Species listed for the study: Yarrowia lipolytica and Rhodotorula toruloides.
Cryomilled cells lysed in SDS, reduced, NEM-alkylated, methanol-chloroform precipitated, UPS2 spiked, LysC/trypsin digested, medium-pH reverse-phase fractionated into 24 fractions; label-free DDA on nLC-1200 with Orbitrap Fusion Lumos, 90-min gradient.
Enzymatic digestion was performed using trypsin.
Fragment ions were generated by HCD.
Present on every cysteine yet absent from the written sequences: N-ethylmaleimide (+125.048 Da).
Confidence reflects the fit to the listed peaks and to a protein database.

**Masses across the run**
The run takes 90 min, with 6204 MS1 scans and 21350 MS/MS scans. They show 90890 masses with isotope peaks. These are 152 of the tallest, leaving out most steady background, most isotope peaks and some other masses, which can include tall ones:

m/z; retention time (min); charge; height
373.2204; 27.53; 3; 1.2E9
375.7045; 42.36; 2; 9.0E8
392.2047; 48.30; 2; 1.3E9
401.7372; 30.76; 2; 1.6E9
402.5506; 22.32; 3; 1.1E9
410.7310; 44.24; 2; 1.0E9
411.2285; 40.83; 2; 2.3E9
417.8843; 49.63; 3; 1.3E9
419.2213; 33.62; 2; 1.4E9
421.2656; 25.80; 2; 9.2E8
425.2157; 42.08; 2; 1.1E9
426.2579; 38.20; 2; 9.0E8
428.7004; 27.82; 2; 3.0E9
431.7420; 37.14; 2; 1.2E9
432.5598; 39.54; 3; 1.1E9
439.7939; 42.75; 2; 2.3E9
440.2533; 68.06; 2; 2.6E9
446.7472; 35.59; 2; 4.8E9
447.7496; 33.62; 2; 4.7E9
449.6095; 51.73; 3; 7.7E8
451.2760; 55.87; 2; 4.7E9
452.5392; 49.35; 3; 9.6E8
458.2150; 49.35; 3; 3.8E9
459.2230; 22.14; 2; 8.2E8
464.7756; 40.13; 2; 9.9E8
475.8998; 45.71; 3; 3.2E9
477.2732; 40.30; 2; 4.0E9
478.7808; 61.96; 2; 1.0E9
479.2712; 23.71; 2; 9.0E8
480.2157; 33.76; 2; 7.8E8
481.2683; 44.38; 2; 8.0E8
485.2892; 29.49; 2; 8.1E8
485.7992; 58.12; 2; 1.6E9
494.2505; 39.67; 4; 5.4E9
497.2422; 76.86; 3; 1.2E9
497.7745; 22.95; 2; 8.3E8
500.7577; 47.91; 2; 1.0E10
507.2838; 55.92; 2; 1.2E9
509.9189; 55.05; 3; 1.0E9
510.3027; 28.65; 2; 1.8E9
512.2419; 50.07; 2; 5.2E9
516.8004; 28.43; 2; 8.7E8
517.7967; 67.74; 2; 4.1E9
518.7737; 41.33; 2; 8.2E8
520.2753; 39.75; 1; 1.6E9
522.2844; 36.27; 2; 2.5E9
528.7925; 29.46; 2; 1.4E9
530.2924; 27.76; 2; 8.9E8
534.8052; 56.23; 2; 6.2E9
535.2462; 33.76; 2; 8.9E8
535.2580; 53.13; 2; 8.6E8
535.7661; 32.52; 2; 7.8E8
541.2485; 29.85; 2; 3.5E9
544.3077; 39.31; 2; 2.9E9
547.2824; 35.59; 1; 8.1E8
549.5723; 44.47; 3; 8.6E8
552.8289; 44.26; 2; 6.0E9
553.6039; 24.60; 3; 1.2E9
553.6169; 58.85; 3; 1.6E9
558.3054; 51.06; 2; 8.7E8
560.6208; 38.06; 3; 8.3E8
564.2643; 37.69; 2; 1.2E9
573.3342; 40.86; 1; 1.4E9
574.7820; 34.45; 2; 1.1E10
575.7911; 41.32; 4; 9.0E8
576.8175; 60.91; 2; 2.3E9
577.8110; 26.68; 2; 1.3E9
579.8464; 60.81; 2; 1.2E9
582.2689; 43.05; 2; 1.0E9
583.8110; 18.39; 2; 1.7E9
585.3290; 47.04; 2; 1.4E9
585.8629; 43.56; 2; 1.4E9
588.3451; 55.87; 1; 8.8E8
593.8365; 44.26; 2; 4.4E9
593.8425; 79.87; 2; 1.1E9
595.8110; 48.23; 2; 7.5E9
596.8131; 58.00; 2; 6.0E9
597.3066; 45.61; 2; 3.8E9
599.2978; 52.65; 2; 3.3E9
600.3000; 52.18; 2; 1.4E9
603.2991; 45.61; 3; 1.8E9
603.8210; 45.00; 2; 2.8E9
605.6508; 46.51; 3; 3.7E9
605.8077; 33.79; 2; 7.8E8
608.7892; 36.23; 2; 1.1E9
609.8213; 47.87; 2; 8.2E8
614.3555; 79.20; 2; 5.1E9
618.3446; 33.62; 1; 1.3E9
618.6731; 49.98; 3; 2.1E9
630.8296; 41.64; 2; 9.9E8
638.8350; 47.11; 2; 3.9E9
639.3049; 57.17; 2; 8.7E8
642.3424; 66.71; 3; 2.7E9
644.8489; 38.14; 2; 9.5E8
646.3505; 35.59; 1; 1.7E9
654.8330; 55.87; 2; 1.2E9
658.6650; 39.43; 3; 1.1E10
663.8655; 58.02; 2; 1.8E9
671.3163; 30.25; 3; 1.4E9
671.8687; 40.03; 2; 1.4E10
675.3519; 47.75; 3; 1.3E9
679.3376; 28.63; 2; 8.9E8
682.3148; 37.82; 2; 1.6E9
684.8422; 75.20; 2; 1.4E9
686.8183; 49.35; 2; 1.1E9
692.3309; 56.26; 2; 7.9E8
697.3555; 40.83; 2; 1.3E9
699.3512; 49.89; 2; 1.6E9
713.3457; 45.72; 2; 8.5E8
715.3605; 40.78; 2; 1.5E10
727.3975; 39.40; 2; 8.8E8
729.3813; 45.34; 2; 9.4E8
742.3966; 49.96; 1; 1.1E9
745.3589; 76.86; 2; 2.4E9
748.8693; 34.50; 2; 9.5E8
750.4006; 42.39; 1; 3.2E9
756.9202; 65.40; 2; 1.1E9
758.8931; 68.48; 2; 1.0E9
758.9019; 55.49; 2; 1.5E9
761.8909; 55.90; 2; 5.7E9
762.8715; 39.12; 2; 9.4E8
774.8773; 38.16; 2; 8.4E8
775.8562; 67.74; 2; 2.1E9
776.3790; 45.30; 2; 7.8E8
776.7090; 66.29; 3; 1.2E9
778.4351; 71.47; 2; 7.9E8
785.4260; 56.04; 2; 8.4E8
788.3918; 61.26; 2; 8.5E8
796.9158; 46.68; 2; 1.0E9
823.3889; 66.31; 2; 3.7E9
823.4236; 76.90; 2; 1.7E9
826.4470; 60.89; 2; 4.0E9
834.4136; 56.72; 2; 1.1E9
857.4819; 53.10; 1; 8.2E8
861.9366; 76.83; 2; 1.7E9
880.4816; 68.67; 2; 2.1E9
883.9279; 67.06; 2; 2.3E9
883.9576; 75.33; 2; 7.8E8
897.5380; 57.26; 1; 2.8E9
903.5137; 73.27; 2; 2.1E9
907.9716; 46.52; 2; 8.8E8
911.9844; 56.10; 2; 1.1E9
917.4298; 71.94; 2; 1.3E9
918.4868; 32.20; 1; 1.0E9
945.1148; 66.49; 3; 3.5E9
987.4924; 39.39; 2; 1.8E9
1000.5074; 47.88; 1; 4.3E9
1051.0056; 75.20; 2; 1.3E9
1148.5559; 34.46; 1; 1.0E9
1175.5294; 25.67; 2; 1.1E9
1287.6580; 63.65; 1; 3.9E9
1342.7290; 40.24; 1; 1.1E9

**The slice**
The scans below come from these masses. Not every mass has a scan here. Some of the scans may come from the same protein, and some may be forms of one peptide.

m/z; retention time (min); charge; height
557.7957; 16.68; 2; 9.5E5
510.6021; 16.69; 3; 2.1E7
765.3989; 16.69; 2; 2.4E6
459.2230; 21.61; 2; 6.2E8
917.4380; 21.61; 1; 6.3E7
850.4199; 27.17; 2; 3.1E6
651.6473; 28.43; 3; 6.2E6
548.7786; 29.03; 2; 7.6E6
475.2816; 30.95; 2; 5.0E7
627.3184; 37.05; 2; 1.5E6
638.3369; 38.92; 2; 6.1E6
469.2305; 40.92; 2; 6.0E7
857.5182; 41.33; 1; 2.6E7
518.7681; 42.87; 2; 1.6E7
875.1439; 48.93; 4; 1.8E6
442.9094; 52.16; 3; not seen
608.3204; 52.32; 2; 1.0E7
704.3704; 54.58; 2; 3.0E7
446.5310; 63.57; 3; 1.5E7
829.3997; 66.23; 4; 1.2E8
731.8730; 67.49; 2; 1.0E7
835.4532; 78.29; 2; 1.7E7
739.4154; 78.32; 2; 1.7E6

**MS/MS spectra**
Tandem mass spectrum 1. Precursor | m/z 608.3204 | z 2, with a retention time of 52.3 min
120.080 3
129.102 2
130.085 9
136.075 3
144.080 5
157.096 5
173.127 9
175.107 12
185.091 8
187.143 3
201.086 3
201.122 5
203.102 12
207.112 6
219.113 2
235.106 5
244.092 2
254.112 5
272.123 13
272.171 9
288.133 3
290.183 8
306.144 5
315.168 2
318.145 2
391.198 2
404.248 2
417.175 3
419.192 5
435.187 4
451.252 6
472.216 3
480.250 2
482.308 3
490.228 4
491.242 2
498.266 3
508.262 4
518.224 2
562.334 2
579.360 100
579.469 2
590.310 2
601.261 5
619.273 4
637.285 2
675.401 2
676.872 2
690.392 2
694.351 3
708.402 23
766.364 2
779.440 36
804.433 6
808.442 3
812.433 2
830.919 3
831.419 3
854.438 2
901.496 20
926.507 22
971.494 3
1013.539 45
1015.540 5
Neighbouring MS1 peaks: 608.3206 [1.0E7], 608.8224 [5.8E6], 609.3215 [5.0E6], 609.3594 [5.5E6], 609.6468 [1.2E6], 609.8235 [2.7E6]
Call: TTSFAEPPIPR (very high)
Peak annotations:
120.080 3 imm. F
129.102 2 unassigned
130.085 9 unassigned
136.075 3 unassigned
144.080 5 unassigned
157.096 5 unassigned
173.127 9 unassigned
175.107 12 a2
185.091 8 b2-H2O
187.143 3 unassigned
201.086 3 internal AE
201.122 5 unassigned
203.102 12 b2
207.112 6 internal SF-CO
219.113 2 internal FA
235.106 5 internal SF
244.092 2 unassigned
254.112 5 unassigned
272.123 13 b3-H2O
272.171 9 y2
288.133 3 internal SFA-H2O
290.183 8 y5(2+)
306.144 5 internal SFA
315.168 2 unassigned
318.145 2 unassigned
391.198 2 unassigned
404.248 2 unassigned
417.175 3 unassigned
419.192 5 b4-H2O
435.187 4 internal SFAE
451.252 6 unassigned
472.216 3 unassigned
480.250 2 unassigned
482.308 3 y4
490.228 4 b5-H2O
491.242 2 unassigned
498.266 3 y9-H2O(2+)
508.262 4 unassigned
518.224 2 unassigned
562.334 2 y5-NH3
579.360 100 y5
579.469 2 unassigned
590.310 2 unassigned
601.261 5 unassigned
619.273 4 b6-H2O
637.285 2 b6
675.401 2 unassigned
676.872 2 unassigned
690.392 2 y6-H2O
694.351 3 unassigned
708.402 23 y6
766.364 2 unassigned
779.440 36 y7
804.433 6 unassigned
808.442 3 unassigned
812.433 2 unassigned
830.919 3 unassigned
831.419 3 unassigned
854.438 2 unassigned
901.496 20 unassigned
926.507 22 y8
971.494 3 unassigned
1013.539 45 y9
1015.540 5 unassigned

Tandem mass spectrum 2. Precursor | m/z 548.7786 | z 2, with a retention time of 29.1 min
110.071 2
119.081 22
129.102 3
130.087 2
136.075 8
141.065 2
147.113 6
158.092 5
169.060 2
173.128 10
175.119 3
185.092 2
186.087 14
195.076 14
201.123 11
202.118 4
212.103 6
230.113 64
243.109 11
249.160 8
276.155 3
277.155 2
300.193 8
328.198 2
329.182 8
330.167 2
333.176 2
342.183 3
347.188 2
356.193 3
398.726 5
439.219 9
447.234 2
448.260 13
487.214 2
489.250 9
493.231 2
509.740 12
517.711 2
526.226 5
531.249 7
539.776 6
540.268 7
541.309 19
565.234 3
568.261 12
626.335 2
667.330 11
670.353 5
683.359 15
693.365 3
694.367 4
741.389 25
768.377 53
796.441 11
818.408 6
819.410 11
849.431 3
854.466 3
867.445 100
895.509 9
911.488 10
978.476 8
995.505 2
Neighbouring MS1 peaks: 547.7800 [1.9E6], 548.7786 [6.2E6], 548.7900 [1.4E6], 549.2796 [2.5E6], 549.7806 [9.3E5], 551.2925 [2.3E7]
Call: TQVTVEYEK (very high)
Peak annotations:
110.071 2 unassigned
119.081 22 unassigned
129.102 3 y1-H2O
130.087 2 y1-NH3
136.075 8 imm. Y
141.065 2 unassigned
147.113 6 y1
158.092 5 unassigned
169.060 2 unassigned
173.128 10 unassigned
175.119 3 unassigned
185.092 2 unassigned
186.087 14 unassigned
195.076 14 unassigned
201.123 11 unassigned
202.118 4 a2
212.103 6 b2-H2O
230.113 64 b2
243.109 11 unassigned
249.160 8 unassigned
276.155 3 y2
277.155 2 unassigned
300.193 8 unassigned
328.198 2 unassigned
329.182 8 b3
330.167 2 internal TVE
333.176 2 unassigned
342.183 3 unassigned
347.188 2 unassigned
356.193 3 unassigned
398.726 5 unassigned
439.219 9 y3
447.234 2 unassigned
448.260 13 unassigned
487.214 2 unassigned
489.250 9 y8-H2O(2+)
493.231 2 internal TVEY
509.740 12 unassigned
517.711 2 unassigned
526.226 5 unassigned
531.249 7 unassigned
539.776 6 precursor-H2O(2+)
540.268 7 precursor-NH3(2+)
541.309 19 unassigned
565.234 3 unassigned
568.261 12 y4
626.335 2 unassigned
667.330 11 y5
670.353 5 unassigned
683.359 15 unassigned
693.365 3 unassigned
694.367 4 unassigned
741.389 25 unassigned
768.377 53 y6
796.441 11 unassigned
818.408 6 unassigned
819.410 11 unassigned
849.431 3 y7-H2O
854.466 3 unassigned
867.445 100 y7
895.509 9 unassigned
911.488 10 unassigned
978.476 8 y8-NH3
995.505 2 y8
Likely interfering peptide: TVVIGGHSVAR/2 at m/z 548.32, with y1 175.119, b2 201.123, b3 300.193, y6 626.335, y7 683.359, y8 796.441, y9 895.509

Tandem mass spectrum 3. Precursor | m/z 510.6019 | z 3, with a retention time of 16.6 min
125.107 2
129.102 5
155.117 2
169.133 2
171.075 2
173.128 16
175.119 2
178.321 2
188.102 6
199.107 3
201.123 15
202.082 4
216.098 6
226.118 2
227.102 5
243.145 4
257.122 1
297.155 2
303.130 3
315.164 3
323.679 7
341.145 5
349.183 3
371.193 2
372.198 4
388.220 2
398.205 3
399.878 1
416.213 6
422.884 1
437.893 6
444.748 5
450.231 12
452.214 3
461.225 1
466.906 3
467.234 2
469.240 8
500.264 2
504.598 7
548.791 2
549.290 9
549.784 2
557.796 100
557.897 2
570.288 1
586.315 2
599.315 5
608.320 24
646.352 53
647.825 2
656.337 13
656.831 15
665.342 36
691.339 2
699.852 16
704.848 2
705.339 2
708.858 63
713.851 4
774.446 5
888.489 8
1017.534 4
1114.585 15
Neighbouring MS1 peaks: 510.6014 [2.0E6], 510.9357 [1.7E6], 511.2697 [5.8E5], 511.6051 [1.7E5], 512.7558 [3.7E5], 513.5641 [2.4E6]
Call: LSNTPENKPVTSSR (very high)
Peak annotations:
125.107 2 unassigned
129.102 5 unassigned
155.117 2 unassigned
169.133 2 unassigned
171.075 2 unassigned
173.128 16 a2
175.119 2 y1
178.321 2 unassigned
188.102 6 internal NT-CO
199.107 3 internal TP
201.123 15 b2
202.082 4 internal SN
216.098 6 internal NT
226.118 2 unassigned
227.102 5 internal PE
243.145 4 internal NK
257.122 1 unassigned
297.155 2 b3-H2O
303.130 3 internal SNT
315.164 3 b3
323.679 7 y6(2+)
341.145 5 internal PEN
349.183 3 y3
371.193 2 unassigned
372.198 4 unassigned
388.220 2 a4
398.205 3 b4-H2O
399.878 1 unassigned
416.213 6 b4
422.884 1 unassigned
437.893 6 unassigned
444.748 5 y8(2+)
450.231 12 y4
452.214 3 unassigned
461.225 1 unassigned
466.906 3 unassigned
467.234 2 unassigned
469.240 8 internal PENK
500.264 2 y9-H2O(2+)
504.598 7 precursor-H2O(3+)
548.791 2 y10-H2O(2+)
549.290 9 unassigned
549.784 2 unassigned
557.796 100 y10(2+)
557.897 2 unassigned
570.288 1 unassigned
586.315 2 unassigned
599.315 5 y11-H2O(2+)
608.320 24 y11(2+)
646.352 53 y6
647.825 2 unassigned
656.337 13 y12-H2O(2+)
656.831 15 y12-NH3(2+)
665.342 36 y12(2+)
691.339 2 unassigned
699.852 16 y13-H2O(2+)
704.848 2 unassigned
705.339 2 unassigned
708.858 63 y13(2+)
713.851 4 unassigned
774.446 5 y7
888.489 8 y8
1017.534 4 y9
1114.585 15 y10

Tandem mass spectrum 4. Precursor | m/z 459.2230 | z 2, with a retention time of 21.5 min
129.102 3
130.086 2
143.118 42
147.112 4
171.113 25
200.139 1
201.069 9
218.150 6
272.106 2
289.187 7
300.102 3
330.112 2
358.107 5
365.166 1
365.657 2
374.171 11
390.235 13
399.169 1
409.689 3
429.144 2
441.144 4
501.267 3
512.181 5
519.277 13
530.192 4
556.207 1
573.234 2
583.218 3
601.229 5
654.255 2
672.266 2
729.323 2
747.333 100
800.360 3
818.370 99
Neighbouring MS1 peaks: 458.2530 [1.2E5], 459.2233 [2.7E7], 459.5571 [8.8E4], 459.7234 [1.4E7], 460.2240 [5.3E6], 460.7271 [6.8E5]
Call: VACETAAK (very high)
Peak annotations:
129.102 3 y1-H2O
130.086 2 y1-NH3
143.118 42 a2
147.112 4 y1
171.113 25 b2
200.139 1 y2-H2O
201.069 9 unassigned
218.150 6 y2
272.106 2 internal AC-CO
289.187 7 y3
300.102 3 internal AC
330.112 2 internal CE-CO
358.107 5 internal CE
365.166 1 y6-H2O(2+)
365.657 2 y6-NH3(2+)
374.171 11 y6(2+)
390.235 13 y4
399.169 1 b3
409.689 3 y7(2+)
429.144 2 internal ACE
441.144 4 unassigned
501.267 3 y5-H2O
512.181 5 unassigned
519.277 13 y5
530.192 4 internal ACET
556.207 1 unassigned
573.234 2 unassigned
583.218 3 unassigned
601.229 5 unassigned
654.255 2 unassigned
672.266 2 unassigned
729.323 2 y6-H2O
747.333 100 y6
800.360 3 y7-H2O
818.370 99 y7

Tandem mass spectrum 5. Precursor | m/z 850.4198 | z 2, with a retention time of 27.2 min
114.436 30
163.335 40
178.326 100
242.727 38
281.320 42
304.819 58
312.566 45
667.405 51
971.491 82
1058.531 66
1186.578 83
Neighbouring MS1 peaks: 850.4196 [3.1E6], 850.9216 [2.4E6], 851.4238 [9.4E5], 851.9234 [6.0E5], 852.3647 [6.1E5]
Call: GAASQVQSPSVQAEQGR (low)
Peak annotations:
114.436 30 unassigned
163.335 40 unassigned
178.326 100 unassigned
242.727 38 unassigned
281.320 42 unassigned
304.819 58 unassigned
312.566 45 unassigned
667.405 51 unassigned
971.491 82 y9
1058.531 66 y10
1186.578 83 y11

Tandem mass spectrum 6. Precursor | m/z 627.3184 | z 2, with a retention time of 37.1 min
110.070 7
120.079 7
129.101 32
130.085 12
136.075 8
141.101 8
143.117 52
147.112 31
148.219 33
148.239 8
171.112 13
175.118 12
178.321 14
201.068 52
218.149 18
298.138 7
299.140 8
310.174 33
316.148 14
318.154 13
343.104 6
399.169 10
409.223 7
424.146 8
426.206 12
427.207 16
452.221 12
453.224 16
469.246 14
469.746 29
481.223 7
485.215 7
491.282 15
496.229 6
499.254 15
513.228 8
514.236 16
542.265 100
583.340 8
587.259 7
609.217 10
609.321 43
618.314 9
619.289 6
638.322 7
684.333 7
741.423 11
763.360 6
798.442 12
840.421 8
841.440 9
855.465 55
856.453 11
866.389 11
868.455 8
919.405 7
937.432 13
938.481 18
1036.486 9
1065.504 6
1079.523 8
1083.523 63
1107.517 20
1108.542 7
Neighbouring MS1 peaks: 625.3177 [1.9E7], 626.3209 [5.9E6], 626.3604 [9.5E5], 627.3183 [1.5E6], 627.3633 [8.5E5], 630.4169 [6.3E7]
Call: GLCGGIHSSVAK (very high)
Peak annotations:
110.070 7 imm. H
120.079 7 unassigned
129.101 32 y1-H2O
130.085 12 y1-NH3
136.075 8 unassigned
141.101 8 unassigned
143.117 52 a2
147.112 31 y1
148.219 33 unassigned
148.239 8 unassigned
171.112 13 b2
175.118 12 unassigned
178.321 14 unassigned
201.068 52 unassigned
218.149 18 y2
298.138 7 unassigned
299.140 8 unassigned
310.174 33 unassigned
316.148 14 unassigned
318.154 13 unassigned
343.104 6 internal CGG
399.169 10 b3
409.223 7 unassigned
424.146 8 unassigned
426.206 12 unassigned
427.207 16 unassigned
452.221 12 unassigned
453.224 16 unassigned
469.246 14 unassigned
469.746 29 unassigned
481.223 7 unassigned
485.215 7 unassigned
491.282 15 y5
496.229 6 unassigned
499.254 15 unassigned
513.228 8 unassigned
514.236 16 unassigned
542.265 100 y10(2+)
583.340 8 unassigned
587.259 7 unassigned
609.217 10 unassigned
609.321 43 unassigned
618.314 9 precursor-H2O(2+)
619.289 6 unassigned
638.322 7 unassigned
684.333 7 unassigned
741.423 11 y7
763.360 6 b7
798.442 12 y8
840.421 8 unassigned
841.440 9 unassigned
855.465 55 y9
856.453 11 unassigned
866.389 11 unassigned
868.455 8 unassigned
919.405 7 b9-H2O
937.432 13 unassigned
938.481 18 unassigned
1036.486 9 b10
1065.504 6 y10-H2O
1079.523 8 a11
1083.523 63 y10
1107.517 20 b11
1108.542 7 unassigned

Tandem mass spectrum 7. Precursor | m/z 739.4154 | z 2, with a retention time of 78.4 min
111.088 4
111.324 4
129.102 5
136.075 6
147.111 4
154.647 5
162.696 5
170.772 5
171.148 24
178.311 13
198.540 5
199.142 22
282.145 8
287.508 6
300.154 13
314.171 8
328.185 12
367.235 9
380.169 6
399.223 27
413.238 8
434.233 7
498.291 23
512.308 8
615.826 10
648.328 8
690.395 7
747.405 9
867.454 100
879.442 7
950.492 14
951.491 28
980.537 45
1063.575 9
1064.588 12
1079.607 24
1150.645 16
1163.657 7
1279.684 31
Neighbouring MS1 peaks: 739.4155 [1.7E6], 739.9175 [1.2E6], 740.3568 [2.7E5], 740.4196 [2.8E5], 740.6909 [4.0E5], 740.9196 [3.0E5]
Call: VVEAVIPANLLD[-18.0106]DK (very low) or VVEAVIPANLLDD[-18.0106]K (very low)
Same sequence; the site is what is uncertain.
Peak annotations, assuming the first:
111.088 4 unassigned
111.324 4 unassigned
129.102 5 y1-H2O
136.075 6 unassigned
147.111 4 y1
154.647 5 unassigned
162.696 5 unassigned
170.772 5 unassigned
171.148 24 a2
178.311 13 unassigned
198.540 5 unassigned
199.142 22 b2
282.145 8 internal VEA-H2O
287.508 6 unassigned
300.154 13 internal VEA
314.171 8 unassigned
328.185 12 b3
367.235 9 unassigned
380.169 6 unassigned
399.223 27 b4
413.238 8 internal EAVI
434.233 7 y8(2+)
498.291 23 b5
512.308 8 unassigned
615.826 10 unassigned
648.328 8 unassigned
690.395 7 unassigned
747.405 9 unassigned
867.454 100 y8
879.442 7 unassigned
950.492 14 unassigned
951.491 28 unassigned
980.537 45 y9
1063.575 9 unassigned
1064.588 12 unassigned
1079.607 24 y10
1150.645 16 y11
1163.657 7 unassigned
1279.684 31 y12

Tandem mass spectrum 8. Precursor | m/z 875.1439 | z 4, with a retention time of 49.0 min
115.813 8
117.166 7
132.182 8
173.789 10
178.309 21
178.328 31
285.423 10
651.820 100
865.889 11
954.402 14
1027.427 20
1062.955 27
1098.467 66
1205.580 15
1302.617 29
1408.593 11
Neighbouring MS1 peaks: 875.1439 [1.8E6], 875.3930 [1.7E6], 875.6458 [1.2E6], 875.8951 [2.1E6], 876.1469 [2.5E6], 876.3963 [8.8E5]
Call: GGPYSTWTDHGHADPATSSAGAAPPSSASTAEAAWK (low)
Peak annotations:
115.813 8 unassigned
117.166 7 unassigned
132.182 8 unassigned
173.789 10 unassigned
178.309 21 unassigned
178.328 31 unassigned
285.423 10 unassigned
651.820 100 y13(2+)
865.889 11 unassigned
954.402 14 b19-H2O(2+)
1027.427 20 b21(2+)
1062.955 27 b22(2+)
1098.467 66 b23(2+)
1205.580 15 y12
1302.617 29 y13
1408.593 11 unassigned

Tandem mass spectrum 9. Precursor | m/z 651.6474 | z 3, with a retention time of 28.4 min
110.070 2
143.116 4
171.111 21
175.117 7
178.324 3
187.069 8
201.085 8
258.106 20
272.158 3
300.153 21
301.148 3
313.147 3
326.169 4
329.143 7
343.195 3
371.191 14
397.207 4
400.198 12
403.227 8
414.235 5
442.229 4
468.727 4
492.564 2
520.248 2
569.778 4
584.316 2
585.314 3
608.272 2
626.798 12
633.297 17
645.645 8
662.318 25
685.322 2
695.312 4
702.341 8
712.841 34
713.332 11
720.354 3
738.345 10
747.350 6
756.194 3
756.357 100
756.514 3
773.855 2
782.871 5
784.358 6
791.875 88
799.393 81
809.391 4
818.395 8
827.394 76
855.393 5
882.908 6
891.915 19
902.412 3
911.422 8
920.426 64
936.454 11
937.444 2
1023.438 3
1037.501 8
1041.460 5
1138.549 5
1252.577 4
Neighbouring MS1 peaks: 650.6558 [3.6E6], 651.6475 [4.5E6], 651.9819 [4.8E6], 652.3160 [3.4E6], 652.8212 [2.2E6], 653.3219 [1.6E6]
Call: LGEAASTANTTHPPSDVER (very high)
Peak annotations:
110.070 2 imm. H
143.116 4 a2
171.111 21 b2
175.117 7 y1
178.324 3 unassigned
187.069 8 internal GE
201.085 8 internal EA
258.106 20 internal GEA
272.158 3 a3
300.153 21 b3
301.148 3 unassigned
313.147 3 unassigned
326.169 4 unassigned
329.143 7 internal GEAA
343.195 3 a4
371.191 14 b4
397.207 4 unassigned
400.198 12 y7(2+)
403.227 8 y3
414.235 5 a5
442.229 4 b5
468.727 4 y8(2+)
492.564 2 unassigned
520.248 2 unassigned
569.778 4 y10(2+)
584.316 2 unassigned
585.314 3 unassigned
608.272 2 unassigned
626.798 12 y11(2+)
633.297 17 unassigned
645.645 8 precursor-H2O(3+)
662.318 25 y12(2+)
685.322 2 unassigned
695.312 4 unassigned
702.341 8 y6
712.841 34 y13(2+)
713.332 11 unassigned
720.354 3 unassigned
738.345 10 unassigned
747.350 6 y14-H2O(2+)
756.194 3 unassigned
756.357 100 y14(2+)
756.514 3 unassigned
773.855 2 unassigned
782.871 5 y15-H2O(2+)
784.358 6 unassigned
791.875 88 y15(2+)
799.393 81 y7
809.391 4 unassigned
818.395 8 y16-H2O(2+)
827.394 76 y16(2+)
855.393 5 unassigned
882.908 6 y17-H2O(2+)
891.915 19 y17(2+)
902.412 3 unassigned
911.422 8 y18-H2O(2+)
920.426 64 y18(2+)
936.454 11 y8
937.444 2 unassigned
1023.438 3 unassigned
1037.501 8 y9
1041.460 5 unassigned
1138.549 5 y10
1252.577 4 unassigned

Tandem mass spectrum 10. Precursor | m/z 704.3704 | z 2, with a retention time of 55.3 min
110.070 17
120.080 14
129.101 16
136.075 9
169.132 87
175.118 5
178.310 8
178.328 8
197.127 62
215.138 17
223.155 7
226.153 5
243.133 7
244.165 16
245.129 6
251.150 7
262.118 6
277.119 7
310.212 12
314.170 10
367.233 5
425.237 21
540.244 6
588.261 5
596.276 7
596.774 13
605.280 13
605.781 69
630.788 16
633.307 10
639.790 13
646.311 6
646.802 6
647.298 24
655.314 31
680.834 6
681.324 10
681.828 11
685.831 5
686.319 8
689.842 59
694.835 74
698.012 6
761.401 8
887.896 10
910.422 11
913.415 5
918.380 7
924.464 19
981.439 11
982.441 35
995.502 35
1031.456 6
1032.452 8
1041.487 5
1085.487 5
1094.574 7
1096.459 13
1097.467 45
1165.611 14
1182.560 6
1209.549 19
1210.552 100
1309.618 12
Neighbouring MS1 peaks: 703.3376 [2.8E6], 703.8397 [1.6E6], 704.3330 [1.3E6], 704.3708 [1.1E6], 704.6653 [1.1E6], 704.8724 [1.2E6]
Call: EIAVAYTTLSDPK (high)
Peak annotations:
110.070 17 unassigned
120.080 14 unassigned
129.101 16 y1-H2O
136.075 9 imm. Y
169.132 87 unassigned
175.118 5 unassigned
178.310 8 unassigned
178.328 8 unassigned
197.127 62 unassigned
215.138 17 a2
223.155 7 unassigned
226.153 5 y2-H2O
243.133 7 b2
244.165 16 y2
245.129 6 unassigned
251.150 7 unassigned
262.118 6 unassigned
277.119 7 unassigned
310.212 12 unassigned
314.170 10 b3
367.233 5 unassigned
425.237 21 unassigned
540.244 6 unassigned
588.261 5 unassigned
596.276 7 unassigned
596.774 13 unassigned
605.280 13 unassigned
605.781 69 unassigned
630.788 16 unassigned
633.307 10 unassigned
639.790 13 unassigned
646.311 6 unassigned
646.802 6 unassigned
647.298 24 unassigned
655.314 31 unassigned
680.834 6 unassigned
681.324 10 unassigned
681.828 11 unassigned
685.831 5 unassigned
686.319 8 unassigned
689.842 59 unassigned
694.835 74 unassigned
698.012 6 unassigned
761.401 8 y7
887.896 10 unassigned
910.422 11 unassigned
913.415 5 unassigned
918.380 7 unassigned
924.464 19 y8
981.439 11 unassigned
982.441 35 unassigned
995.502 35 y9
1031.456 6 unassigned
1032.452 8 unassigned
1041.487 5 unassigned
1085.487 5 unassigned
1094.574 7 y10
1096.459 13 unassigned
1097.467 45 unassigned
1165.611 14 y11
1182.560 6 unassigned
1209.549 19 unassigned
1210.552 100 unassigned
1309.618 12 unassigned

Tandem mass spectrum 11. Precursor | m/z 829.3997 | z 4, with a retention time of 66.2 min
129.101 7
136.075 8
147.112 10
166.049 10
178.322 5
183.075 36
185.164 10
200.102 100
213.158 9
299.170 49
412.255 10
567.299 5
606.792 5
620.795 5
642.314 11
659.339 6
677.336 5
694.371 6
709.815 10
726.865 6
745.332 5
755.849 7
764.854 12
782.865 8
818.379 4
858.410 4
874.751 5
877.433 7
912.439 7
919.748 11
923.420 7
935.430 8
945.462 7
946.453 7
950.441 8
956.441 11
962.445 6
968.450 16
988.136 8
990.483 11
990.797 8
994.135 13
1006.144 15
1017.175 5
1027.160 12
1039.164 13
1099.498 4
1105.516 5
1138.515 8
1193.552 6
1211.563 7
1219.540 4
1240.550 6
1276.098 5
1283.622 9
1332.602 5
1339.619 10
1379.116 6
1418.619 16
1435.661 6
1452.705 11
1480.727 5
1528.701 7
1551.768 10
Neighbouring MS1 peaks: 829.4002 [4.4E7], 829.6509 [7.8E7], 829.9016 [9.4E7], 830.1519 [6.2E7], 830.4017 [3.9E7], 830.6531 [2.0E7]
Call: not identified

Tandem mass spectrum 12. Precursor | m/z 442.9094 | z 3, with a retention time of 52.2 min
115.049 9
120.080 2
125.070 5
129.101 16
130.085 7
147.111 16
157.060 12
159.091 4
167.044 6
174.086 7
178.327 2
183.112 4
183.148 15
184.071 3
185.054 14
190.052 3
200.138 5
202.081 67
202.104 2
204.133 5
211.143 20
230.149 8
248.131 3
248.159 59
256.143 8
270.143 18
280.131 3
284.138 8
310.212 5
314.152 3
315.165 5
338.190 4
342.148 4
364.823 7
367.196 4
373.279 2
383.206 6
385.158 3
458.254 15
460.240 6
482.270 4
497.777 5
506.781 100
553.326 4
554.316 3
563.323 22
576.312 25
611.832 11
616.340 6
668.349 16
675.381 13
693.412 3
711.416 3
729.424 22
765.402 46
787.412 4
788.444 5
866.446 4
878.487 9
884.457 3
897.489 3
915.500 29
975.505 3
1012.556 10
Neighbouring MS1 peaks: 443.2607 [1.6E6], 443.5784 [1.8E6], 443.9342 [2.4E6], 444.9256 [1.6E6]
Call: SNLPWLRPDTK (very high)
Peak annotations:
115.049 9 unassigned
120.080 2 unassigned
125.070 5 unassigned
129.101 16 y1-H2O
130.085 7 y1-NH3
147.111 16 y1
157.060 12 unassigned
159.091 4 imm. W
167.044 6 unassigned
174.086 7 a2
178.327 2 unassigned
183.112 4 unassigned
183.148 15 internal LP-CO
184.071 3 b2-H2O
185.054 14 b2-NH3
190.052 3 unassigned
200.138 5 unassigned
202.081 67 b2
202.104 2 unassigned
204.133 5 unassigned
211.143 20 internal LP
230.149 8 y2-H2O
248.131 3 unassigned
248.159 59 y2
256.143 8 internal PW-CO
270.143 18 unassigned
280.131 3 unassigned
284.138 8 internal PW
310.212 5 unassigned
314.152 3 unassigned
315.165 5 b3
338.190 4 y8(3+)
342.148 4 unassigned
364.823 7 unassigned
367.196 4 unassigned
373.279 2 unassigned
383.206 6 unassigned
385.158 3 unassigned
458.254 15 y7(2+)
460.240 6 y4
482.270 4 internal LRPD
497.777 5 y8-H2O(2+)
506.781 100 y8(2+)
553.326 4 internal PWLR
554.316 3 y9-H2O(2+)
563.323 22 y9(2+)
576.312 25 unassigned
611.832 11 y10-NH3(2+)
616.340 6 y5
668.349 16 unassigned
675.381 13 unassigned
693.412 3 unassigned
711.416 3 y6-H2O
729.424 22 y6
765.402 46 internal PWLRPD
787.412 4 unassigned
788.444 5 unassigned
866.446 4 unassigned
878.487 9 unassigned
884.457 3 unassigned
897.489 3 y7-H2O
915.500 29 y7
975.505 3 unassigned
1012.556 10 y8

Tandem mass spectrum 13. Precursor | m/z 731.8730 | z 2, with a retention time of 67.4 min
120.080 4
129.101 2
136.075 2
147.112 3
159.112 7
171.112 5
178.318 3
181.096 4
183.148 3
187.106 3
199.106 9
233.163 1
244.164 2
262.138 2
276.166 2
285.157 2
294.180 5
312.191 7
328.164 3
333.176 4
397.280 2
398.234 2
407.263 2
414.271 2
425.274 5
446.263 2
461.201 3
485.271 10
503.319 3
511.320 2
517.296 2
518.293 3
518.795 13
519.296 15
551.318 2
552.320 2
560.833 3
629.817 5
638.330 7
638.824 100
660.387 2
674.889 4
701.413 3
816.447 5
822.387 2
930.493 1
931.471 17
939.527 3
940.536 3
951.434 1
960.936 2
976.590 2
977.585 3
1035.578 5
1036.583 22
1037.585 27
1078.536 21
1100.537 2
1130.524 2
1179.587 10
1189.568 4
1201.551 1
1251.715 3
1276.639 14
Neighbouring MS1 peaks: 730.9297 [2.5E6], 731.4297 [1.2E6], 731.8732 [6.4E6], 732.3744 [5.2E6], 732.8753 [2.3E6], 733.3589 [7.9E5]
Call: SVPTFN[+0.9840]DALAIADK (very high)
Peak annotations:
120.080 4 imm. F
129.101 2 y1-H2O
136.075 2 unassigned
147.112 3 y1
159.112 7 a2
171.112 5 internal PT-CO
178.318 3 unassigned
181.096 4 internal PT-H2O
183.148 3 unassigned
187.106 3 b2
199.106 9 internal PT
233.163 1 unassigned
244.164 2 unassigned
262.138 2 y2
276.166 2 unassigned
285.157 2 unassigned
294.180 5 unassigned
312.191 7 unassigned
328.164 3 unassigned
333.176 4 y3
397.280 2 unassigned
398.234 2 unassigned
407.263 2 unassigned
414.271 2 unassigned
425.274 5 unassigned
446.263 2 y4
461.201 3 internal PTFN[+0.9840]
485.271 10 unassigned
503.319 3 unassigned
511.320 2 unassigned
517.296 2 y5
518.293 3 unassigned
518.795 13 unassigned
519.296 15 unassigned
551.318 2 unassigned
552.320 2 unassigned
560.833 3 unassigned
629.817 5 y12-H2O(2+)
638.330 7 unassigned
638.824 100 y12(2+)
660.387 2 unassigned
674.889 4 unassigned
701.413 3 y7
816.447 5 y8
822.387 2 unassigned
930.493 1 unassigned
931.471 17 y9
939.527 3 unassigned
940.536 3 unassigned
951.434 1 unassigned
960.936 2 unassigned
976.590 2 unassigned
977.585 3 unassigned
1035.578 5 unassigned
1036.583 22 unassigned
1037.585 27 unassigned
1078.536 21 y10
1100.537 2 unassigned
1130.524 2 unassigned
1179.587 10 y11
1189.568 4 unassigned
1201.551 1 unassigned
1251.715 3 unassigned
1276.639 14 y12

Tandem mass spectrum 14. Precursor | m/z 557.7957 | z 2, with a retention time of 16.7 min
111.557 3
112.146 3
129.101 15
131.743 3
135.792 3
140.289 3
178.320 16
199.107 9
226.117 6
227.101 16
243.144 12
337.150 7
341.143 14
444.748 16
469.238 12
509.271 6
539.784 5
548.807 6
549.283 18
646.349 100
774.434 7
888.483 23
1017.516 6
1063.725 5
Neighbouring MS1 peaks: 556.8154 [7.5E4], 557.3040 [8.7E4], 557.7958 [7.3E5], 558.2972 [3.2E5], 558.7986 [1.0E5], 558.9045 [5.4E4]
Against scan 3, the neutral mass is about 415.21 Da lighter. The two peak together, so the shorter may have broken off the longer in the ion source. Recurring here: scan 3's y6, y7, y8, y8(2+) and y9.
Call: PENKPVTSSR (moderate)
Peak annotations:
111.557 3 unassigned
112.146 3 unassigned
129.101 15 unassigned
131.743 3 unassigned
135.792 3 unassigned
140.289 3 unassigned
178.320 16 unassigned
199.107 9 a2
226.117 6 unassigned
227.101 16 b2
243.144 12 internal NK
337.150 7 unassigned
341.143 14 b3
444.748 16 y8(2+)
469.238 12 b4
509.271 6 y9(2+)
539.784 5 unassigned
548.807 6 unassigned
549.283 18 precursor-NH3(2+)
646.349 100 y6
774.434 7 y7
888.483 23 y8
1017.516 6 y9
1063.725 5 unassigned

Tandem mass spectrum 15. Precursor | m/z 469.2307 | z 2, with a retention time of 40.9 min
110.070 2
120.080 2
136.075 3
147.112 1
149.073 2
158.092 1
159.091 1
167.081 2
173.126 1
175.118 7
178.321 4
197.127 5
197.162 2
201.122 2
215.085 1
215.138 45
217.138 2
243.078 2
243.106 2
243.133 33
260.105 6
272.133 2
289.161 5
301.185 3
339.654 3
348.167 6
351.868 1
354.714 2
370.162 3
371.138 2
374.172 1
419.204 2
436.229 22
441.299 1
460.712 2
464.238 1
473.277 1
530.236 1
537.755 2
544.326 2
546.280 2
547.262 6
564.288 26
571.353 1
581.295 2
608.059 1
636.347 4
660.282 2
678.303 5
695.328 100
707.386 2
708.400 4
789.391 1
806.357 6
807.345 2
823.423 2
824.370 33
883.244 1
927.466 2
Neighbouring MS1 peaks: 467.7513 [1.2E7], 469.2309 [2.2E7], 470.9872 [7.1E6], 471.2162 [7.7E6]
Call: LQ[+0.9840]MQFNR (very high)
Peak annotations:
110.070 2 unassigned
120.080 2 imm. F
136.075 3 unassigned
147.112 1 unassigned
149.073 2 unassigned
158.092 1 y1-NH3
159.091 1 unassigned
167.081 2 unassigned
173.126 1 unassigned
175.118 7 y1
178.321 4 unassigned
197.127 5 unassigned
197.162 2 unassigned
201.122 2 unassigned
215.085 1 unassigned
215.138 45 a2
217.138 2 unassigned
243.078 2 unassigned
243.106 2 unassigned
243.133 33 b2
260.105 6 internal MQ
272.133 2 y2-NH3
289.161 5 y2
301.185 3 unassigned
339.654 3 y5-NH3(2+)
348.167 6 y5(2+)
351.868 1 unassigned
354.714 2 unassigned
370.162 3 unassigned
371.138 2 unassigned
374.172 1 b3
419.204 2 y3-NH3
436.229 22 y3
441.299 1 unassigned
460.712 2 precursor-NH3(2+)
464.238 1 unassigned
473.277 1 unassigned
530.236 1 unassigned
537.755 2 unassigned
544.326 2 unassigned
546.280 2 y4-H2O
547.262 6 y4-NH3
564.288 26 y4
571.353 1 unassigned
581.295 2 unassigned
608.059 1 unassigned
636.347 4 unassigned
660.282 2 unassigned
678.303 5 y5-NH3
695.328 100 y5
707.386 2 unassigned
708.400 4 unassigned
789.391 1 unassigned
806.357 6 unassigned
807.345 2 y6-NH3
823.423 2 unassigned
824.370 33 y6
883.244 1 unassigned
927.466 2 unassigned

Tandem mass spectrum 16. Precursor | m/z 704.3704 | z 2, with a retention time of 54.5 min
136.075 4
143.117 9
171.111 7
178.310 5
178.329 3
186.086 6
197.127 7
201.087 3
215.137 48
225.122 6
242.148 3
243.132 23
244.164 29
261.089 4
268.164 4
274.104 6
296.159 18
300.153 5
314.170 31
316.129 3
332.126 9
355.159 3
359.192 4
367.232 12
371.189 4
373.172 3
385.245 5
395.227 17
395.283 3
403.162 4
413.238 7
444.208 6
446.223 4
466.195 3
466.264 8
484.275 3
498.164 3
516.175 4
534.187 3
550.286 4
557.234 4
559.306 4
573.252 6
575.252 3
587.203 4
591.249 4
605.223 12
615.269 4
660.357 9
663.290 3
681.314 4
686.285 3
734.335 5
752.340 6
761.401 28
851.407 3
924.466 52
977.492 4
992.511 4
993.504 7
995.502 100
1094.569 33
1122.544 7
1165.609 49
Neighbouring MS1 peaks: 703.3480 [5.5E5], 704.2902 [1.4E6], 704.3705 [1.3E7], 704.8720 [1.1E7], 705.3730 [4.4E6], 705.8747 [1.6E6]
Same precursor as scan 10. The peaks in common include that scan's b2, b3, y2, y7, y8, y9, y10 and y11.
Call: EIAVAYTTLSDPK (very high)
Peak annotations:
136.075 4 imm. Y
143.117 9 internal AV-CO
171.111 7 internal AV
178.310 5 unassigned
178.329 3 unassigned
186.086 6 unassigned
197.127 7 unassigned
201.087 3 unassigned
215.137 48 a2
225.122 6 b2-H2O
242.148 3 internal AVA
243.132 23 b2
244.164 29 y2
261.089 4 unassigned
268.164 4 unassigned
274.104 6 unassigned
296.159 18 b3-H2O
300.153 5 unassigned
314.170 31 b3
316.129 3 unassigned
332.126 9 unassigned
355.159 3 unassigned
359.192 4 y3
367.232 12 unassigned
371.189 4 unassigned
373.172 3 unassigned
385.245 5 a4
395.227 17 b4-H2O
395.283 3 unassigned
403.162 4 unassigned
413.238 7 b4
444.208 6 unassigned
446.223 4 y4
466.195 3 unassigned
466.264 8 b5-H2O
484.275 3 b5
498.164 3 unassigned
516.175 4 unassigned
534.187 3 unassigned
550.286 4 unassigned
557.234 4 unassigned
559.306 4 y5
573.252 6 unassigned
575.252 3 unassigned
587.203 4 unassigned
591.249 4 unassigned
605.223 12 unassigned
615.269 4 unassigned
660.357 9 y6
663.290 3 unassigned
681.314 4 unassigned
686.285 3 unassigned
734.335 5 unassigned
752.340 6 unassigned
761.401 28 y7
851.407 3 unassigned
924.466 52 y8
977.492 4 y9-H2O
992.511 4 unassigned
993.504 7 unassigned
995.502 100 y9
1094.569 33 y10
1122.544 7 unassigned
1165.609 49 y11

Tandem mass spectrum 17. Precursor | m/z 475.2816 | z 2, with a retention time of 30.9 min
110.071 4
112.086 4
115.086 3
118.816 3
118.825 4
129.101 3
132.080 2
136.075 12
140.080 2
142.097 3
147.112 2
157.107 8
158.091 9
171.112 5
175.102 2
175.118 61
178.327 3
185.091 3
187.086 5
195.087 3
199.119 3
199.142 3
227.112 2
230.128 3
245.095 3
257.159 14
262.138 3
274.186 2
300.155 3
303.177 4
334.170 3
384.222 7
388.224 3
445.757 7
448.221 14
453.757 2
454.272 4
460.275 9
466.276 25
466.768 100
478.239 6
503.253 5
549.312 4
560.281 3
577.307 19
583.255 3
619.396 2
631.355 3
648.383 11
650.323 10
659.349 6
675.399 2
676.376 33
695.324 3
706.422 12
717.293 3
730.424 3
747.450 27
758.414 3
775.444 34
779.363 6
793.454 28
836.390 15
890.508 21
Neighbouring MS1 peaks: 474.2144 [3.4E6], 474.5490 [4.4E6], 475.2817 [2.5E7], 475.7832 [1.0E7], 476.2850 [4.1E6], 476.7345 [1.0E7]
Call: RSSFVVVR (very high)
Peak annotations:
110.071 4 unassigned
112.086 4 imm. R-NH3
115.086 3 unassigned
118.816 3 unassigned
118.825 4 unassigned
129.101 3 unassigned
132.080 2 unassigned
136.075 12 unassigned
140.080 2 unassigned
142.097 3 unassigned
147.112 2 unassigned
157.107 8 y1-H2O
158.091 9 y1-NH3
171.112 5 unassigned
175.102 2 unassigned
175.118 61 y1
178.327 3 unassigned
185.091 3 unassigned
187.086 5 unassigned
195.087 3 unassigned
199.119 3 unassigned
199.142 3 internal VV
227.112 2 b2-NH3
230.128 3 unassigned
245.095 3 unassigned
257.159 14 y2-NH3
262.138 3 unassigned
274.186 2 y2
300.155 3 unassigned
303.177 4 a3
334.170 3 unassigned
384.222 7 unassigned
388.224 3 b7(2+)
445.757 7 unassigned
448.221 14 unassigned
453.757 2 unassigned
454.272 4 unassigned
460.275 9 unassigned
466.276 25 precursor-H2O(2+)
466.768 100 precursor-NH3(2+)
478.239 6 b4
503.253 5 unassigned
549.312 4 a5
560.281 3 b5-NH3
577.307 19 b5
583.255 3 unassigned
619.396 2 y5
631.355 3 unassigned
648.383 11 a6
650.323 10 unassigned
659.349 6 b6-NH3
675.399 2 unassigned
676.376 33 b6
695.324 3 unassigned
706.422 12 y6
717.293 3 unassigned
730.424 3 unassigned
747.450 27 a7
758.414 3 b7-NH3
775.444 34 b7
779.363 6 unassigned
793.454 28 y7
836.390 15 unassigned
890.508 21 unassigned
Likely interfering peptide: LGEFEQAR/2 at m/z 475.24, with b2 171.112, b3 300.155, y4 503.253, y5 650.323, y6 779.363, y7 836.390

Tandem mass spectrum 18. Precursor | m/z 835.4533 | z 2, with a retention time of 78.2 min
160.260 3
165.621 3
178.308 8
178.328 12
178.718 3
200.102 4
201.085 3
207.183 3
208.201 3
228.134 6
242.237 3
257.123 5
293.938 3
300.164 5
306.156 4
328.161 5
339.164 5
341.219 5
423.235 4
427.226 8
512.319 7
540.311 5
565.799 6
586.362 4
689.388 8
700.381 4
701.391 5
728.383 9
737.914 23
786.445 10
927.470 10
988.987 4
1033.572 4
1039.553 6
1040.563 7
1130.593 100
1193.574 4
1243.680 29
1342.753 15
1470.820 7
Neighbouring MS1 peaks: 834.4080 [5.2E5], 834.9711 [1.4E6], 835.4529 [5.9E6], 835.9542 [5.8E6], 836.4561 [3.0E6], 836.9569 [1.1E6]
Call: AQGAVLPANFDLGGALR (high)
Peak annotations:
160.260 3 unassigned
165.621 3 unassigned
178.308 8 unassigned
178.328 12 unassigned
178.718 3 unassigned
200.102 4 b2
201.085 3 unassigned
207.183 3 unassigned
208.201 3 unassigned
228.134 6 internal GAV
242.237 3 unassigned
257.123 5 b3
293.938 3 unassigned
300.164 5 a4
306.156 4 unassigned
328.161 5 b4
339.164 5 unassigned
341.219 5 internal GAVL
423.235 4 unassigned
427.226 8 b5
512.319 7 a6
540.311 5 b6
565.799 6 y11(2+)
586.362 4 y6
689.388 8 unassigned
700.381 4 unassigned
701.391 5 y7
728.383 9 unassigned
737.914 23 unassigned
786.445 10 unassigned
927.470 10 unassigned
988.987 4 unassigned
1033.572 4 unassigned
1039.553 6 unassigned
1040.563 7 unassigned
1130.593 100 y11
1193.574 4 unassigned
1243.680 29 y12
1342.753 15 y13
1470.820 7 y15

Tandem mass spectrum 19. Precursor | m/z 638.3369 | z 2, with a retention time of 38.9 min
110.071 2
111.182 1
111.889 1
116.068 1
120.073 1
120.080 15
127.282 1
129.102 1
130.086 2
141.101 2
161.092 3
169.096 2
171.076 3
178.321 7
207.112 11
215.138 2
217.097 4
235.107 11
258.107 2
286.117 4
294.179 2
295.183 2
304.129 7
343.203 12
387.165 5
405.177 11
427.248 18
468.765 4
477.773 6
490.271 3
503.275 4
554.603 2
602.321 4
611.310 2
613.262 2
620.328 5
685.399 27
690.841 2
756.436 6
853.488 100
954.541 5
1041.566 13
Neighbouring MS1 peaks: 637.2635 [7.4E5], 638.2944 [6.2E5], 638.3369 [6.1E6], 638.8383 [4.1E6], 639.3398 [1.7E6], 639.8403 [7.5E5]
Call: FSSTPAPQATLR (high)
Peak annotations:
110.071 2 unassigned
111.182 1 unassigned
111.889 1 unassigned
116.068 1 unassigned
120.073 1 unassigned
120.080 15 imm. F
127.282 1 unassigned
129.102 1 unassigned
130.086 2 unassigned
141.101 2 internal PA-CO
161.092 3 unassigned
169.096 2 internal PA
171.076 3 unassigned
178.321 7 unassigned
207.112 11 a2
215.138 2 internal TL
217.097 4 b2-H2O
235.107 11 b2
258.107 2 unassigned
286.117 4 unassigned
294.179 2 unassigned
295.183 2 unassigned
304.129 7 b3-H2O
343.203 12 y6(2+)
387.165 5 unassigned
405.177 11 b4-H2O
427.248 18 y8(2+)
468.765 4 y9-H2O(2+)
477.773 6 y9(2+)
490.271 3 unassigned
503.275 4 unassigned
554.603 2 unassigned
602.321 4 unassigned
611.310 2 unassigned
613.262 2 unassigned
620.328 5 unassigned
685.399 27 y6
690.841 2 unassigned
756.436 6 y7
853.488 100 y8
954.541 5 y9
1041.566 13 y10

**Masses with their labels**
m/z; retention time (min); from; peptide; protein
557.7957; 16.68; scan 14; PENKPVTSSR (uncertain); BY PROTMAP: gi|472587919|gb|EMS25415.1| high-glucose-regulated protein 8 [Rhodosporidium toruloides NP11] gi|647401579|emb|CDR47920.1| RHTO0S15e03664g1_1 [Rhodosporidium toruloides] (A0A0K3CLQ6), if the peptide is right
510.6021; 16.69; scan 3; LSNTPENKPVTSSR; BY PROTMAP: gi|472587919|gb|EMS25415.1| high-glucose-regulated protein 8 [Rhodosporidium toruloides NP11] gi|647401579|emb|CDR47920.1| RHTO0S15e03664g1_1 [Rhodosporidium toruloides] (A0A0K3CLQ6)
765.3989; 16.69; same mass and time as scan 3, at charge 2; LSNTPENKPVTSSR; BY PROTMAP: gi|472587919|gb|EMS25415.1| high-glucose-regulated protein 8 [Rhodosporidium toruloides NP11] gi|647401579|emb|CDR47920.1| RHTO0S15e03664g1_1 [Rhodosporidium toruloides] (A0A0K3CLQ6)
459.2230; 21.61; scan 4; VACETAAK; S-adenosylmethionine synthase (A0A2T0A9U3)
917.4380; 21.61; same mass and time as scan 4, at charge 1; VACETAAK; S-adenosylmethionine synthase (A0A2T0A9U3)
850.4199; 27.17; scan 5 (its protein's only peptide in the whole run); GAASQVQSPSVQAEQGR (uncertain); Uncharacterized protein (A0A0K3CRW5), if the peptide is right (rests on one peptide)
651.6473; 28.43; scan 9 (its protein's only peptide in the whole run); LGEAASTANTTHPPSDVER; Fungal specific transcription factor domain-domain containing protein (A0A2T0A7W7) (rests on one peptide)
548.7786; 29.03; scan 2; TQVTVEYEK; S-adenosylmethionine synthase (A0A2T0A9U3)
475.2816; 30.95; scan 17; RSSFVVVR; BY PROTMAP: gi|472587919|gb|EMS25415.1| high-glucose-regulated protein 8 [Rhodosporidium toruloides NP11] gi|647401579|emb|CDR47920.1| RHTO0S15e03664g1_1 [Rhodosporidium toruloides] (A0A0K3CLQ6)
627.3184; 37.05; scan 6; GLCGGIHSSVAK; ATP synthase subunit gamma (A0A061B2X6)
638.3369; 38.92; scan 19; FSSTPAPQATLR; ATP synthase subunit gamma (A0A061B2X6)
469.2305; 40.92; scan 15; LQ[+0.9840]MQFNR; ATP synthase subunit gamma (A0A061B2X6)
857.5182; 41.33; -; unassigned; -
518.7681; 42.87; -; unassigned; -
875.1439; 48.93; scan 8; GGPYSTWTDHGHADPATSSAGAAPPSSASTAEAAWK (uncertain); BY PROTMAP: gi|472587919|gb|EMS25415.1| high-glucose-regulated protein 8 [Rhodosporidium toruloides NP11] gi|647401579|emb|CDR47920.1| RHTO0S15e03664g1_1 [Rhodosporidium toruloides] (A0A0K3CLQ6), if the peptide is right
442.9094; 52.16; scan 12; SNLPWLRPDTK; S-adenosylmethionine synthase (A0A2T0A9U3)
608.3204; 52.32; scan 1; TTSFAEPPIPR; BY PROTMAP: gi|472587266|gb|EMS24765.1| Rho guanyl-nucleotide exchange factor [Rhodosporidium toruloides NP11] gi|647401193|emb|CDR47273.1| RHTO0S14e01354g1_1 [Rhodosporidium toruloides] (A0A0K3CAF9)
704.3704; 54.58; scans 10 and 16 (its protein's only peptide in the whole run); EIAVAYTTLSDPK; RHTO0S24e01024g1_1 (A0A061BGW9) (rests on one peptide)
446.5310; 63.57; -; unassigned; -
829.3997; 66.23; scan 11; unassigned; -
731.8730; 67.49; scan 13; SVPTFN[+0.9840]DALAIADK; ATP synthase subunit gamma (A0A061B2X6)
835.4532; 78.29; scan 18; AQGAVLPANFDLGGALR; BY PROTMAP: gi|472587919|gb|EMS25415.1| high-glucose-regulated protein 8 [Rhodosporidium toruloides NP11] gi|647401579|emb|CDR47920.1| RHTO0S15e03664g1_1 [Rhodosporidium toruloides] (A0A0K3CLQ6)
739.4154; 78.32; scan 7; VVEAVIPANLLD[-18.0106]DK (only a guess); S-adenosylmethionine synthase (A0A2T0A9U3), if the peptide is right

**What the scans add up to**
- Scans 2, 4 and 12: 3 peptides of S-adenosylmethionine synthase (AAT19DRAFT_13771, A0A2T0A9U3). These scans cover residues 83-90 and 198-217 of its 425 residues. Scan 7 may belong here too.
- Scans 3, 17 and 18: 3 peptides of BY PROTMAP: gi|472587919|gb|EMS25415.1| high-glucose-regulated protein 8 [Rhodosporidium toruloides NP11] gi|647401579|emb|CDR47920.1| RHTO0S15e03664g1_1 [Rhodosporidium toruloides] (FGENESH: predicted gene_7.387, A0A0K3CLQ6). These scans cover residues 191-198, 808-824 and 979-992 of its 1146 residues. Scans 8 and 14 may belong here too.
- Scans 6, 13, 15 and 19: 4 peptides of ATP synthase subunit gamma (AAT19DRAFT_11958, A0A061B2X6). These scans cover residues 23-34, 107-118, 166-179 and 278-284 of its 304 residues.